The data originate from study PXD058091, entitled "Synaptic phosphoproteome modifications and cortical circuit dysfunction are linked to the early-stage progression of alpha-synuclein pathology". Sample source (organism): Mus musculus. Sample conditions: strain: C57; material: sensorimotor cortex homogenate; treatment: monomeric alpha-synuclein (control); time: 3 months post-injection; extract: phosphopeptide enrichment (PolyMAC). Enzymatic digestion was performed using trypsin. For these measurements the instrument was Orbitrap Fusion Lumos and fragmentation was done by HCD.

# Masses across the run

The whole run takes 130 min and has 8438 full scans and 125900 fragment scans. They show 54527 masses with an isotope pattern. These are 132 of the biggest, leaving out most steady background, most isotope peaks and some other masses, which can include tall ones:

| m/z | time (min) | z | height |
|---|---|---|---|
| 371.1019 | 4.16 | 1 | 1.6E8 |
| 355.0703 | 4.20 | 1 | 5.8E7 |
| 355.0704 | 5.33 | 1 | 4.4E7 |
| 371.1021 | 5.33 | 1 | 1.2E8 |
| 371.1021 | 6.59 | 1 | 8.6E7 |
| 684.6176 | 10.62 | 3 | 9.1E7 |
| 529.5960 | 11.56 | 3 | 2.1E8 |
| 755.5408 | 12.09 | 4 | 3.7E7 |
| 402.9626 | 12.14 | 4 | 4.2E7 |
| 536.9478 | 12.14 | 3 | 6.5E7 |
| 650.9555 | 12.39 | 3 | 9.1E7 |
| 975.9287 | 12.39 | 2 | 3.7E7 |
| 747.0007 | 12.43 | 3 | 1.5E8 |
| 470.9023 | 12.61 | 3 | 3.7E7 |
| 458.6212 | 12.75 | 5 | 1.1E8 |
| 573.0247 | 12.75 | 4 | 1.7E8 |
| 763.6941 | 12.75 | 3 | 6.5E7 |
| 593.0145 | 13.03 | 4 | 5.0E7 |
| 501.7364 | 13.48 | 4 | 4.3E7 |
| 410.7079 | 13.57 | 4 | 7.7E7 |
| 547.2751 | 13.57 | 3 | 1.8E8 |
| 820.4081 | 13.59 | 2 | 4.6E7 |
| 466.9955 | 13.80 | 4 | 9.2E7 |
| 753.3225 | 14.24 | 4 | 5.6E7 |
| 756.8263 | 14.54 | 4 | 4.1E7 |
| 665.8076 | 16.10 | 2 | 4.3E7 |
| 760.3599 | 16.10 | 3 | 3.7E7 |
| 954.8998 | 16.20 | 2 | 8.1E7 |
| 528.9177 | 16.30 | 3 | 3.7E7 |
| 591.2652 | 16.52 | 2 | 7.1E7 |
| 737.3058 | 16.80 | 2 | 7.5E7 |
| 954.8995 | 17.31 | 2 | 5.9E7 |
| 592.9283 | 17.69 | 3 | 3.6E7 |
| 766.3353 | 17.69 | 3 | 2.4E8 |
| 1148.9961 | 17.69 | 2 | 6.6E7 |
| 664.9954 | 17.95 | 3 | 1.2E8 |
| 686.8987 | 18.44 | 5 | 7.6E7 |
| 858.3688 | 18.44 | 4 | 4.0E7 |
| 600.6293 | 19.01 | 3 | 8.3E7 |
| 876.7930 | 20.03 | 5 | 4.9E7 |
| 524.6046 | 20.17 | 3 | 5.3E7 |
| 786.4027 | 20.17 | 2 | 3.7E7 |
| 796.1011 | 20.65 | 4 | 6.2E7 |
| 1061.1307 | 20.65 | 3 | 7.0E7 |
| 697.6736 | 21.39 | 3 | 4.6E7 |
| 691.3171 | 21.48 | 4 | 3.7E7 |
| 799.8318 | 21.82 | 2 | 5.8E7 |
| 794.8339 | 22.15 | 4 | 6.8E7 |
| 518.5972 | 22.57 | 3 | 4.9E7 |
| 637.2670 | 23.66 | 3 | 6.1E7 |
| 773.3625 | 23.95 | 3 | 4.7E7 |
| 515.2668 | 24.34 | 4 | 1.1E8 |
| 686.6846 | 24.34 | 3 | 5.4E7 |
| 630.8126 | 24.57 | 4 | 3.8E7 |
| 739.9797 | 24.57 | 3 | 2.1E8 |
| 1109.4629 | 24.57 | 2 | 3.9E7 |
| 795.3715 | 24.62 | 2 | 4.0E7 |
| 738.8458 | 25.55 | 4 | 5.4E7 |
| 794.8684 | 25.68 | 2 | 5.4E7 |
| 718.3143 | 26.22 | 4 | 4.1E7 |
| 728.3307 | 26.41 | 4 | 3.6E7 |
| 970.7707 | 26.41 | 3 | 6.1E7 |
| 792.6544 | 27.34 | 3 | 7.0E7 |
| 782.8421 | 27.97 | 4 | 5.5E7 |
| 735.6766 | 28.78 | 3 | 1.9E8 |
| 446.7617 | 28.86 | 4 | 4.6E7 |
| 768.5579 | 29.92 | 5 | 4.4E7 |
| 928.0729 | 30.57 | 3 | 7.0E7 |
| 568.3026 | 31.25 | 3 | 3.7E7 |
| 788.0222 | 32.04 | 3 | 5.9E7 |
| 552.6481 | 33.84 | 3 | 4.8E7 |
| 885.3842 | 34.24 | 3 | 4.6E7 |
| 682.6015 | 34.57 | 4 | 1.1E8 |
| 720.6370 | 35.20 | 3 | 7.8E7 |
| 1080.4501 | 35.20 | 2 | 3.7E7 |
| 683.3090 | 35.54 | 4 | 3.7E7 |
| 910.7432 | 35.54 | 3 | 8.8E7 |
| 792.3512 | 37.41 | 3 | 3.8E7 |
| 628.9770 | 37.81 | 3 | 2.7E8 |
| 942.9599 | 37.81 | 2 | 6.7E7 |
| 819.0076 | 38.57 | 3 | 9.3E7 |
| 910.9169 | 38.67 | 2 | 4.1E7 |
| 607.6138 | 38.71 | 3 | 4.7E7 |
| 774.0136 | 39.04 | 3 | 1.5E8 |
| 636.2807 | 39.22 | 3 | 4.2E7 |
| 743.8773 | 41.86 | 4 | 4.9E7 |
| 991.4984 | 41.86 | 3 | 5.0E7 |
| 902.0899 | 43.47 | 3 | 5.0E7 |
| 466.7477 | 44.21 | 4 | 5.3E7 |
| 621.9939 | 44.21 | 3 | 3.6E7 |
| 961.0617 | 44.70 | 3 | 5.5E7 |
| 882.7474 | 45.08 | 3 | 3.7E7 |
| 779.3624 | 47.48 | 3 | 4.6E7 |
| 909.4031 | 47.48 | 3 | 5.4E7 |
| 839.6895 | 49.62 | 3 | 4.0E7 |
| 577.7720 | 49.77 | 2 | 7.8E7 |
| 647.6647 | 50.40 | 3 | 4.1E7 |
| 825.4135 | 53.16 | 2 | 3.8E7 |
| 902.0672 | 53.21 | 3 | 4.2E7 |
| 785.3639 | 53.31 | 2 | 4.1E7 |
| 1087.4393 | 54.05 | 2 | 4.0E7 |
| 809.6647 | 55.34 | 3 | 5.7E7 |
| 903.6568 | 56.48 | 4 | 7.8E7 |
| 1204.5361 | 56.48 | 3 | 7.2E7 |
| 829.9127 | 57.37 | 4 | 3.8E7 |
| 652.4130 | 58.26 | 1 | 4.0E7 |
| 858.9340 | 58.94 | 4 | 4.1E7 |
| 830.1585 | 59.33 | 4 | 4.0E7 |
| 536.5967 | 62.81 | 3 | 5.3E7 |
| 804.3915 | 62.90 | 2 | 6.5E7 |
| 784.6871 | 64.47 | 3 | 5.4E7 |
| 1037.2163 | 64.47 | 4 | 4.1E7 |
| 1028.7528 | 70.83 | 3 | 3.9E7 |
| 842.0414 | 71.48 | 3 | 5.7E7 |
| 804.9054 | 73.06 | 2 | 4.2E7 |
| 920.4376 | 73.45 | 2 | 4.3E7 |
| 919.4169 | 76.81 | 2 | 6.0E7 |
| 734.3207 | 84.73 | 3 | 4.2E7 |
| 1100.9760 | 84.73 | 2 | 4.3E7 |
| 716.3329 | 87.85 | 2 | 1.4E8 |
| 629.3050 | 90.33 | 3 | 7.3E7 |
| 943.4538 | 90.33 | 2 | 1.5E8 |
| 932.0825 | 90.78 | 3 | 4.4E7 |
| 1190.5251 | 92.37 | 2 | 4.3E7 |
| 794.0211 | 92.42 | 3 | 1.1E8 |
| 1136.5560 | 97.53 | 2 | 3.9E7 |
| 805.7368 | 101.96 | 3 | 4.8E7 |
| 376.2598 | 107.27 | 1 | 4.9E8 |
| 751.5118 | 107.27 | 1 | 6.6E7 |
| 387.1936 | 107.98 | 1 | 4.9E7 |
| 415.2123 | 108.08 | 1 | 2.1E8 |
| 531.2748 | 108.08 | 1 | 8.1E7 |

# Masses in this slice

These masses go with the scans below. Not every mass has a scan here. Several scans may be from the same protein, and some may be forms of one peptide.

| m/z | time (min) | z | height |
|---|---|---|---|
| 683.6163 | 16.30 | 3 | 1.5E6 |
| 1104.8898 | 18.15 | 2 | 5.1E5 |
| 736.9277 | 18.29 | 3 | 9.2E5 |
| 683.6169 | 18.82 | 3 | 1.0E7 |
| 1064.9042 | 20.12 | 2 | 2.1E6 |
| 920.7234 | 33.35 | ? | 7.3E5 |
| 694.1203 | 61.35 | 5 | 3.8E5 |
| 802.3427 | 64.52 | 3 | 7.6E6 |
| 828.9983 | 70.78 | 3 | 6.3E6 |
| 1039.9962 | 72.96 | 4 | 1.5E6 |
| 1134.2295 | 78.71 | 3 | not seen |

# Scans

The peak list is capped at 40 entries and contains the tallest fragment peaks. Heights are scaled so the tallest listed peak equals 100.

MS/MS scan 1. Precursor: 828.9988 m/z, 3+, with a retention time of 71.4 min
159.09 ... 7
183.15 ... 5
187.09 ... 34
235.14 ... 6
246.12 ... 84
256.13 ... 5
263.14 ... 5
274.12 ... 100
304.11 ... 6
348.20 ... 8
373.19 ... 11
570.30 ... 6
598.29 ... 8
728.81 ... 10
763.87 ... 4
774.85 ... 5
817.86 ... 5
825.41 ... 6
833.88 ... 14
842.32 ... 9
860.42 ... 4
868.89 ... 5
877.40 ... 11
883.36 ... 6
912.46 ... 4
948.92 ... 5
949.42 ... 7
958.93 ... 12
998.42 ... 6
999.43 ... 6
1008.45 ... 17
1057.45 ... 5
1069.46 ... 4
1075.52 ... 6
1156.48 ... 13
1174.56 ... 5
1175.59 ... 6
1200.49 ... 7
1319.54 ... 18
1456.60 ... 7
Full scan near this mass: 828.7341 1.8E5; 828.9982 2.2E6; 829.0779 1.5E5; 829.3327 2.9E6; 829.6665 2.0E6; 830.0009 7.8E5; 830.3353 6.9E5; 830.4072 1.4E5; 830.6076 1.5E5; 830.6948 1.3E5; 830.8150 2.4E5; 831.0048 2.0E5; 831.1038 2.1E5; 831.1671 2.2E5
Marked peaks:
159.09: W immonium
235.14: VY-CO internal
246.12: a2
256.13: PAS internal
263.14: VY internal
274.12: b2
304.11: y3-H3PO4
348.20: PLH internal
373.19: b3
598.29: PLHYS internal
763.87: b13-H3PO4 2+
883.36: y16-NH3 2+
949.42: b16 2+
1057.45: y19-H3PO4 2+
Suggested sequence: SWVYS[Phospho]PLHYSARPASDGES[Phospho]DT
Estimated confidence: very low
Alternatives: SWVYS[Phospho]PLHYSARPASDGESDT[Phospho] (very low); SWVYS[Phospho]PLHYSARPAS[Phospho]DGESDT (very low); SWVYSPLHYS[Phospho]ARPASDGES[Phospho]DT (very low)
The fragments leave the site open.
Protein: Phosphatidylinositol 4-phosphate 5-kinase type-1 gamma (Pip5k1c, O70161), if the peptide is right

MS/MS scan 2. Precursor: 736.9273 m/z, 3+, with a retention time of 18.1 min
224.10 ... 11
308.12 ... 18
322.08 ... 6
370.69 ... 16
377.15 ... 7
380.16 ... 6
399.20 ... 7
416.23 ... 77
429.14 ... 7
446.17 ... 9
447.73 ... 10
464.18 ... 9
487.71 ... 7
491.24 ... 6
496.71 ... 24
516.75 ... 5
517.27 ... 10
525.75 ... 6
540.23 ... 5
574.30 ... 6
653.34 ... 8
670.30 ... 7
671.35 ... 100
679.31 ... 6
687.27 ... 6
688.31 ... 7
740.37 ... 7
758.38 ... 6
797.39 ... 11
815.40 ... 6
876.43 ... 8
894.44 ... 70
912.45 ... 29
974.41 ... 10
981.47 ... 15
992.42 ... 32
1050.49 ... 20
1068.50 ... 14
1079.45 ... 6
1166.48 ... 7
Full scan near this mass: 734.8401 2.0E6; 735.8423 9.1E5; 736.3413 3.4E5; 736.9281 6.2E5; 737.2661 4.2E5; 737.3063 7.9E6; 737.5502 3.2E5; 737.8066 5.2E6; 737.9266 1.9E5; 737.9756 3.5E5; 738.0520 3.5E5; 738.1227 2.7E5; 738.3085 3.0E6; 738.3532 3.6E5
Marked peaks: -
Suggested sequence: unassigned

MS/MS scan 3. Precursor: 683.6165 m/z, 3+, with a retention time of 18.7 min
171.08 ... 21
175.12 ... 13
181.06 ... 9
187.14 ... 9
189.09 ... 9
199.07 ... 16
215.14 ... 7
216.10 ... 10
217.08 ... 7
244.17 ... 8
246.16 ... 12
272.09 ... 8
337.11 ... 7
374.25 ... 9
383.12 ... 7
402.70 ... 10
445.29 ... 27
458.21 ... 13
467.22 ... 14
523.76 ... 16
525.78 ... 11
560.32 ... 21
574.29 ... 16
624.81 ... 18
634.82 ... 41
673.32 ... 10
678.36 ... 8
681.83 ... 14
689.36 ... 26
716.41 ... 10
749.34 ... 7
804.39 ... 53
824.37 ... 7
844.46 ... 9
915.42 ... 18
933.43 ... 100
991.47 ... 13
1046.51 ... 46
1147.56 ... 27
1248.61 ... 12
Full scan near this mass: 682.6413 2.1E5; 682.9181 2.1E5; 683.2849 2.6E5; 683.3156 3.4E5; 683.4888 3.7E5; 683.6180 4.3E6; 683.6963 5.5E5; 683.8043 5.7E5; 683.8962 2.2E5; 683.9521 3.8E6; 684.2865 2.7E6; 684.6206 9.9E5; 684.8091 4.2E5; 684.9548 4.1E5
Marked peaks:
175.12: y1
187.14: TI-CO internal
189.09: a2
199.07: b2-H2O
215.14: TI internal
216.10: TN internal
217.08: b2
246.16: y2
374.25: y3
402.70: y7 2+
445.29: y4
458.21: y8-H2O 2+
467.22: y8 2+
523.76: y9 2+
560.32: y5
574.29: y10 2+
624.81: y11 2+
673.32: y12-NH3 2+
681.83: y12 2+
689.36: y6
804.39: y7
824.37: y15-H3PO4 2+
915.42: y8-H2O
933.43: y8
1046.51: y9
1147.56: y10
1248.61: y11
Suggested sequence: ESSDS[Phospho]TNTTIEDEDAKAR
Estimated confidence: medium
Alternatives: ESSDST[Phospho]NTTIEDEDAKAR (very low); ESS[Phospho]DSTNTTIEDEDAKAR (very low)
The fragments leave the site open.
Protein: Calcium/calmodulin-dependent protein kinase type II subunit beta (Camk2b, P28652)

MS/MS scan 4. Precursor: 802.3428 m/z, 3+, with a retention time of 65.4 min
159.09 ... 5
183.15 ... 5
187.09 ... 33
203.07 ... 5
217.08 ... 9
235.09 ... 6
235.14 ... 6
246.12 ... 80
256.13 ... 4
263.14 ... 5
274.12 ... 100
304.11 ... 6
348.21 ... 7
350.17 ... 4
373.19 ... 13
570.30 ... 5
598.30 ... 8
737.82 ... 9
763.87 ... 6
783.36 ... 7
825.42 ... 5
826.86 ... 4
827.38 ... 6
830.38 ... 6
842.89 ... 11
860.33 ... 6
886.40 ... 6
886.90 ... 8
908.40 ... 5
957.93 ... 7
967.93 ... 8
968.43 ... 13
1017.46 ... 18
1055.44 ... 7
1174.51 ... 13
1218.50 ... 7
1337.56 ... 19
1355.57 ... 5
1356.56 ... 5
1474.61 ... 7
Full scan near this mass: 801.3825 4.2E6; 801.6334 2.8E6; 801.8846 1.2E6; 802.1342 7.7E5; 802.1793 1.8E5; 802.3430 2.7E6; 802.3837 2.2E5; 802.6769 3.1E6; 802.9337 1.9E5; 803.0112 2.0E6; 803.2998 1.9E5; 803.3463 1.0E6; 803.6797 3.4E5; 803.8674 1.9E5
Marked peaks:
159.09: W immonium
203.07: SD internal
217.08: y2-H2O
235.09: y2
235.14: VY-CO internal
246.12: a2
263.14: VY internal
274.12: b2
304.11: y3-H2O
348.21: PLH internal
350.17: VYS internal
373.19: b3
598.30: PLHYS internal
737.82: y14-H3PO4 2+
763.87: b13-H2O 2+
842.89: y16-H3PO4 2+
860.33: y9-H3PO4
886.40: y17-H3PO4 2+
886.90: y17-H3PO4 2+ iso1
967.93: y18-H3PO4 2+
968.43: y18-H3PO4 2+ iso1
1017.46: y19-H3PO4 2+
1174.51: y12-H3PO4
1337.56: y13-H3PO4
1474.61: y14-H3PO4
Suggested sequence: SWVYSPLHYSARPAS[Phospho]DGESDT
Estimated confidence: low
Alternatives: SWVYSPLHYS[Phospho]ARPASDGESDT (very low); SWVYSPLHYSARPASDGES[Phospho]DT (very low)
The fragments leave the site open.
Protein: Phosphatidylinositol 4-phosphate 5-kinase type-1 gamma (Pip5k1c, O70161)

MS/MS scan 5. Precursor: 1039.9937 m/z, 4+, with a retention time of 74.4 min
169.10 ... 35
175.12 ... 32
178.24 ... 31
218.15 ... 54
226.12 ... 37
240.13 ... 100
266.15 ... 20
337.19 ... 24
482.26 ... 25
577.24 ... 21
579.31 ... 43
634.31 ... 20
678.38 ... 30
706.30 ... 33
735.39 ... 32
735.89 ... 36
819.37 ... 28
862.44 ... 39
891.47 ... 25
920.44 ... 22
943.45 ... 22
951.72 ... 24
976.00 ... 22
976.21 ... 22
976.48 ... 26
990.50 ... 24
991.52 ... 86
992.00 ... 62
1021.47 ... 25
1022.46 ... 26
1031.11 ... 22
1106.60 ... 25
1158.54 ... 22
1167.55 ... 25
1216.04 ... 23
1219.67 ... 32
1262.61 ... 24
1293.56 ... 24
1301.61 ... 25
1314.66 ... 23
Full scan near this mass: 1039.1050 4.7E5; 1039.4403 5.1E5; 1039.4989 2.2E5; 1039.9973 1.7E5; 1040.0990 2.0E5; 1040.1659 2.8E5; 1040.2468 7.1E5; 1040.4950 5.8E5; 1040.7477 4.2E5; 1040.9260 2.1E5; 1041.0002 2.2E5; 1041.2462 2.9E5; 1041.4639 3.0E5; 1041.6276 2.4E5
Marked peaks:
218.15: y2
240.13: b3-H3PO4
266.15: PPA internal
337.19: b4-H3PO4
482.26: PAALE internal
577.24: y5
706.30: y6
819.37: y7
920.44: y8
943.45: b18-H2O 2+
1021.47: y9
1167.55: y22-NH3 2+
1301.61: y24 2+
Suggested sequence: GS[Phospho]LPPAALEPQTTVIHNPVDGIKESSDSTNTTIEDEDAK
Estimated confidence: very low
Alternatives: GSLPPAALEPQTTVIHNPVDGIKESSDS[Phospho]TNTTIEDEDAK (very low); GSLPPAALEPQTTVIHNPVDGIKESS[Phospho]DSTNTTIEDEDAK (very low); GSLPPAALEPQTTVIHNPVDGIKES[Phospho]SDSTNTTIEDEDAK (very low)
The fragments leave the site open.
Protein: Calcium/calmodulin-dependent protein kinase type II subunit beta (Camk2b, P28652), if the peptide is right

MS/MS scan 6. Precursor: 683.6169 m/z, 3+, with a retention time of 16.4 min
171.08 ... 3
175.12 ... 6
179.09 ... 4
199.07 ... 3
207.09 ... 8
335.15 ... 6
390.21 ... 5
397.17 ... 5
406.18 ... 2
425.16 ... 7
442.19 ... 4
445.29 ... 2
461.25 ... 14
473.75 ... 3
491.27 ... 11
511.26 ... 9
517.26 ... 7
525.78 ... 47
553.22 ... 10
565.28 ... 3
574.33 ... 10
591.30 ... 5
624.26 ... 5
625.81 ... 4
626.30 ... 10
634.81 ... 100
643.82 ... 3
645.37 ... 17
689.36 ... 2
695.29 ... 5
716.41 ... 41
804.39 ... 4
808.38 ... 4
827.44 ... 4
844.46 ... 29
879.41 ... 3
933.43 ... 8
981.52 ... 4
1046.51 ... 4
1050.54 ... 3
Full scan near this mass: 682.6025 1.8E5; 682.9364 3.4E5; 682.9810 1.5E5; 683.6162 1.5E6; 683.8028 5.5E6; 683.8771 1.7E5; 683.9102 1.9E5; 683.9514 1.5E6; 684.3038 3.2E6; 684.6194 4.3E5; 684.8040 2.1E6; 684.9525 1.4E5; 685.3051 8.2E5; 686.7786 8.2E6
Marked peaks:
175.12: y1
199.07: b2-H2O
445.29: y4
565.28: y10-H3PO4 2+
689.36: y6
804.39: y7
933.43: y8
1046.51: y9
Suggested sequence: ESSDSTNTT[Phospho]IEDEDAKAR
Estimated confidence: low
Alternatives: ES[Phospho]SDSTNTTIEDEDAKAR (very low); ESSDS[Phospho]TNTTIEDEDAKAR (very low); ESS[Phospho]DSTNTTIEDEDAKAR (very low)
The fragments leave the site open.
Protein: Calcium/calmodulin-dependent protein kinase type II subunit beta (Camk2b, P28652), if the peptide is right

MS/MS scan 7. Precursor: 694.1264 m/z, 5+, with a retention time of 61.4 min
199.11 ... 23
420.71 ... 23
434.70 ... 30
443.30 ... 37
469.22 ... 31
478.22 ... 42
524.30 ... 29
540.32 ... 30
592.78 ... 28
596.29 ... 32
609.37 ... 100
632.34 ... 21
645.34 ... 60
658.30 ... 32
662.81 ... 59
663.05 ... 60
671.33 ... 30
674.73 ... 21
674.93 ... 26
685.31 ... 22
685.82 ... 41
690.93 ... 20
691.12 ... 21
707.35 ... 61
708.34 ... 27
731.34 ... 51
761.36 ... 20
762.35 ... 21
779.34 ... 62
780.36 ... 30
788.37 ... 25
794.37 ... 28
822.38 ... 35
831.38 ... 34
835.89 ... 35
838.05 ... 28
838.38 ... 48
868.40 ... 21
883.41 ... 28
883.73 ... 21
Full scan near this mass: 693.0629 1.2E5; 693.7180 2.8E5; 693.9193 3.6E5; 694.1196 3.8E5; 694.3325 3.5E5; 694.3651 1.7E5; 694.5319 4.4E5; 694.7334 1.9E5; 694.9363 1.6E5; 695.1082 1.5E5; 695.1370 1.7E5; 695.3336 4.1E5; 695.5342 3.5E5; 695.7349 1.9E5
Marked peaks:
434.70: b7 2+
443.30: y4
469.22: b8-H2O 2+
478.22: b8 2+
609.37: y6-H3PO4
671.33: y12-H2O 2+
685.31: b12 2+
707.35: y6
731.34: b6
779.34: b14 2+
794.37: b22 3+
835.89: b15 2+
838.05: y23 3+
868.40: b7
Suggested sequence: RPFTNDHSLDEGMGLVHSNTATEHIPS[Phospho]PAKK
Estimated confidence: fairly high
Protein: Hydroxymethylglutaryl-CoA synthase, cytoplasmic (Hmgcs1, Q8JZK9)

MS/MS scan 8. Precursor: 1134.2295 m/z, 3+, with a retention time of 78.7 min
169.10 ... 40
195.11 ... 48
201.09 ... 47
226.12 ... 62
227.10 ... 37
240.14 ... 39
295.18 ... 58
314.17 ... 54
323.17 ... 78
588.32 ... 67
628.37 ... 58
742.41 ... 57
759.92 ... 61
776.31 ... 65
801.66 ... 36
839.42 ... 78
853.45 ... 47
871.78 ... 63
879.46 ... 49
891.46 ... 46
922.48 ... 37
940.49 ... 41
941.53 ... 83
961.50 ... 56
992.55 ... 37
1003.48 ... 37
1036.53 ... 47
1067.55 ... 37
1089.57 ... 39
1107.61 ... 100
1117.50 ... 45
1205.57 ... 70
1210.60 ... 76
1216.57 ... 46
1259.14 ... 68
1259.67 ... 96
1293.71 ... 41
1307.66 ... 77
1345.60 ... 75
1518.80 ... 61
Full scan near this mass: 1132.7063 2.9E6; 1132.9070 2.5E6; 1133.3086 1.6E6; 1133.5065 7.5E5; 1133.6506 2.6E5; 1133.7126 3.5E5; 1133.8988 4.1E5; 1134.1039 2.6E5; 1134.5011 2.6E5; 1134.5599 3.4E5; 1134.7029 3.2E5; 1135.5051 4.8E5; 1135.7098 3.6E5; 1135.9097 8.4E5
Marked peaks:
240.14: PAA internal
314.17: ALE internal
588.32: y11-NH3 2+
628.37: y6
742.41: y7
759.92: y14 2+
879.46: y8
992.55: y9
1293.71: y12
Suggested sequence: NSS[Phospho]AITS[Phospho]PKGSLPPAALEPQTTVIHNPVDGIK picked at isotope +1
Estimated confidence: very low
Alternatives: NSSAIT[Phospho]S[Phospho]PKGSLPPAALEPQTTVIHNPVDGIK picked at isotope +1 (very low); NS[Phospho]S[Phospho]AITSPKGSLPPAALEPQTTVIHNPVDGIK picked at isotope +1 (very low); NSS[Phospho]AIT[Phospho]SPKGSLPPAALEPQTTVIHNPVDGIK picked at isotope +1 (very low)
The fragments leave the site open.
Protein: Calcium/calmodulin-dependent protein kinase type II subunit beta (Camk2b, P28652), if the peptide is right

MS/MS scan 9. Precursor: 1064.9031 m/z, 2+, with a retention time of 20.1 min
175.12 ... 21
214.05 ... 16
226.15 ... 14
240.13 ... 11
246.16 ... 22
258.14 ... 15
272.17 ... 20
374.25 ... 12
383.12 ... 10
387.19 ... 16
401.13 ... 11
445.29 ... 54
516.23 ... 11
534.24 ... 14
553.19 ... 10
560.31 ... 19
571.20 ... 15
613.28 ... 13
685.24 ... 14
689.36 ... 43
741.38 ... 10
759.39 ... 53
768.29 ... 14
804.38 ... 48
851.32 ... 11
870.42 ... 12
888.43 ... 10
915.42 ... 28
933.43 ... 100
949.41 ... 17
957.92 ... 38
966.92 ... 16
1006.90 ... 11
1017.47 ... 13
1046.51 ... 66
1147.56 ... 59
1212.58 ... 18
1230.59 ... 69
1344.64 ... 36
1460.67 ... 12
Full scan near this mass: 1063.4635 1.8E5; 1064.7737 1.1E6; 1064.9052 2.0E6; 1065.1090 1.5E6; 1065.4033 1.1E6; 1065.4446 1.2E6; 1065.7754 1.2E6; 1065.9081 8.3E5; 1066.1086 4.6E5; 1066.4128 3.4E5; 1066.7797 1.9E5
Marked peaks:
175.12: y1
246.16: y2
374.25: y3
401.13: b4-H3PO4
445.29: y4
560.31: y5
689.36: y6
804.38: y7
915.42: y8-H2O
933.43: y8
1046.51: y9
1147.56: y10
1230.59: y11-H3PO4
1344.64: y12-H3PO4
Suggested sequence: ESS[Phospho]DSTNT[Phospho]TIEDEDAKAR
Estimated confidence: low
Alternatives: ES[Phospho]SDSTNT[Phospho]TIEDEDAKAR (very low); ESSDS[Phospho]TNT[Phospho]TIEDEDAKAR (very low)
The fragments leave the site open.
Protein: Calcium/calmodulin-dependent protein kinase type II subunit beta (Camk2b, P28652)

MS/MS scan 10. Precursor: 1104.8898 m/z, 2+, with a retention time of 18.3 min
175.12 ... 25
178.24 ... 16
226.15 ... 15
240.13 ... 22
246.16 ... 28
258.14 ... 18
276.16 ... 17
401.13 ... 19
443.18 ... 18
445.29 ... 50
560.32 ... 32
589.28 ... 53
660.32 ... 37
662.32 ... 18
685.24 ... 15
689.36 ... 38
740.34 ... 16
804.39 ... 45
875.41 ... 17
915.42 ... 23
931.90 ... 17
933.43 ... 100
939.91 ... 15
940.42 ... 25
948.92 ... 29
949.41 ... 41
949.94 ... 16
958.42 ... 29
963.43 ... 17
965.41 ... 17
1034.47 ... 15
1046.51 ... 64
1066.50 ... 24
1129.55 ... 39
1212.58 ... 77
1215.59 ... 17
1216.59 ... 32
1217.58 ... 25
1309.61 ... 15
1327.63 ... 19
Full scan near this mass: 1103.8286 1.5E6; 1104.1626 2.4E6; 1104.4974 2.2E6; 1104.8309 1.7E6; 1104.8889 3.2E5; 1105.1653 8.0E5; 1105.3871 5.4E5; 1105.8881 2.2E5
Marked peaks:
175.12: y1
246.16: y2
401.13: b4-H3PO4
445.29: y4
560.32: y5
689.36: y6
804.39: y7
915.42: y8-H2O
933.43: y8
1046.51: y9
1129.55: y10-H3PO4
Suggested sequence: ESS[Phospho]DS[Phospho]TNTT[Phospho]IEDEDAKAR
Estimated confidence: very low
Alternatives: ES[Phospho]SDS[Phospho]TNTT[Phospho]IEDEDAKAR (very low); ESS[Phospho]DST[Phospho]NTT[Phospho]IEDEDAKAR (very low); ES[Phospho]SDST[Phospho]NTT[Phospho]IEDEDAKAR (very low)
The fragments leave the site open.
Protein: Calcium/calmodulin-dependent protein kinase type II subunit beta (Camk2b, P28652), if the peptide is right

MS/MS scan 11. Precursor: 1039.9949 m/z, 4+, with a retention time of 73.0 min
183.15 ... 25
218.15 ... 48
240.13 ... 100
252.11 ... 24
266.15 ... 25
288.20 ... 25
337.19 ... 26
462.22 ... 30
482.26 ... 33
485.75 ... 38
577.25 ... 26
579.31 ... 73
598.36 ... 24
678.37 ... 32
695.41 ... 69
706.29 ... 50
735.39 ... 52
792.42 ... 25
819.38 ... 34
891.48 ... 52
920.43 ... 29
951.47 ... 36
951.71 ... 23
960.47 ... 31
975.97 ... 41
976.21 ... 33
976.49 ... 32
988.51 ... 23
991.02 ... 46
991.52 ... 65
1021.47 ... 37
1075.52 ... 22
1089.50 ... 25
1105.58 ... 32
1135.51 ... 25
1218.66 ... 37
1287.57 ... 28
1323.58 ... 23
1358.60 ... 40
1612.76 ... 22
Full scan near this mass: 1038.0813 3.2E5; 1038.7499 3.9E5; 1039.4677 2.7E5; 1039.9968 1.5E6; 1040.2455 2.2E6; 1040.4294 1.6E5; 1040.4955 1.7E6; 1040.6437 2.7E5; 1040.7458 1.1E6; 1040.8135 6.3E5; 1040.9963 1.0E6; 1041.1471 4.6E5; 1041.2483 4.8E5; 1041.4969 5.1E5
Marked peaks:
218.15: y2
240.13: b3-H3PO4
266.15: PPA internal
337.19: b4-H3PO4
462.22: y4
482.26: PAALE internal
577.25: y5
579.31: PPAALE internal
706.29: y6
819.38: y7
920.43: y8
1021.47: y9
1135.51: y10
1323.58: y12
1612.76: y30-NH3 2+
Suggested sequence: GS[Phospho]LPPAALEPQTTVIHNPVDGIKESSDSTNTTIEDEDAK
Estimated confidence: medium
Alternatives: GSLPPAALEPQTT[Phospho]VIHNPVDGIKESSDSTNTTIEDEDAK (very low); GSLPPAALEPQTTVIHNPVDGIKES[Phospho]SDSTNTTIEDEDAK (very low); GSLPPAALEPQT[Phospho]TVIHNPVDGIKESSDSTNTTIEDEDAK (very low)
The fragments leave the site open.
Protein: Calcium/calmodulin-dependent protein kinase type II subunit beta (Camk2b, P28652)

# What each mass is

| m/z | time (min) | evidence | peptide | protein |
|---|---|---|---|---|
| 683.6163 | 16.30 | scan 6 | ESSDSTNTT[Phospho]IEDEDAKAR (uncertain) | Camk2b, if the peptide is right |
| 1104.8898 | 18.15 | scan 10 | ESS[Phospho]DS[Phospho]TNTT[Phospho]IEDEDAKAR (only a guess) | Camk2b, if the peptide is right |
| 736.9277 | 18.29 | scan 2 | not assigned | - |
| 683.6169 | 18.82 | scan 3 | ESSDS[Phospho]TNTTIEDEDAKAR (site uncertain) | Camk2b |
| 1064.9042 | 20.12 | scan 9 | ESS[Phospho]DSTNT[Phospho]TIEDEDAKAR (site uncertain) | Camk2b |
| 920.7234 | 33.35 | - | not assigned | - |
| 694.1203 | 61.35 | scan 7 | RPFTNDHSLDEGMGLVHSNTATEHIPS[Phospho]PAKK | Hmgcs1 |
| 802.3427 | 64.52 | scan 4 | SWVYSPLHYSARPAS[Phospho]DGESDT (site uncertain) | Pip5k1c |
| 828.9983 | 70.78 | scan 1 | SWVYS[Phospho]PLHYSARPASDGES[Phospho]DT (only a guess) | Pip5k1c, if the peptide is right |
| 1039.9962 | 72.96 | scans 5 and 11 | GS[Phospho]LPPAALEPQTTVIHNPVDGIKESSDSTNTTIEDEDAK (site uncertain) | Camk2b |
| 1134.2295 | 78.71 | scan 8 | NSS[Phospho]AITS[Phospho]PKGSLPPAALEPQTTVIHNPVDGIK picked at isotope +1 (only a guess) | Camk2b, if the peptide is right |

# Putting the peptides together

- Scans 3, 9 and 11: 2 peptides of Calcium/calmodulin-dependent protein kinase type II subunit beta (Camk2b, P28652). These scans cover residues 370-410 of its 542 residues. Scans 5, 6, 8 and 10 may belong here too.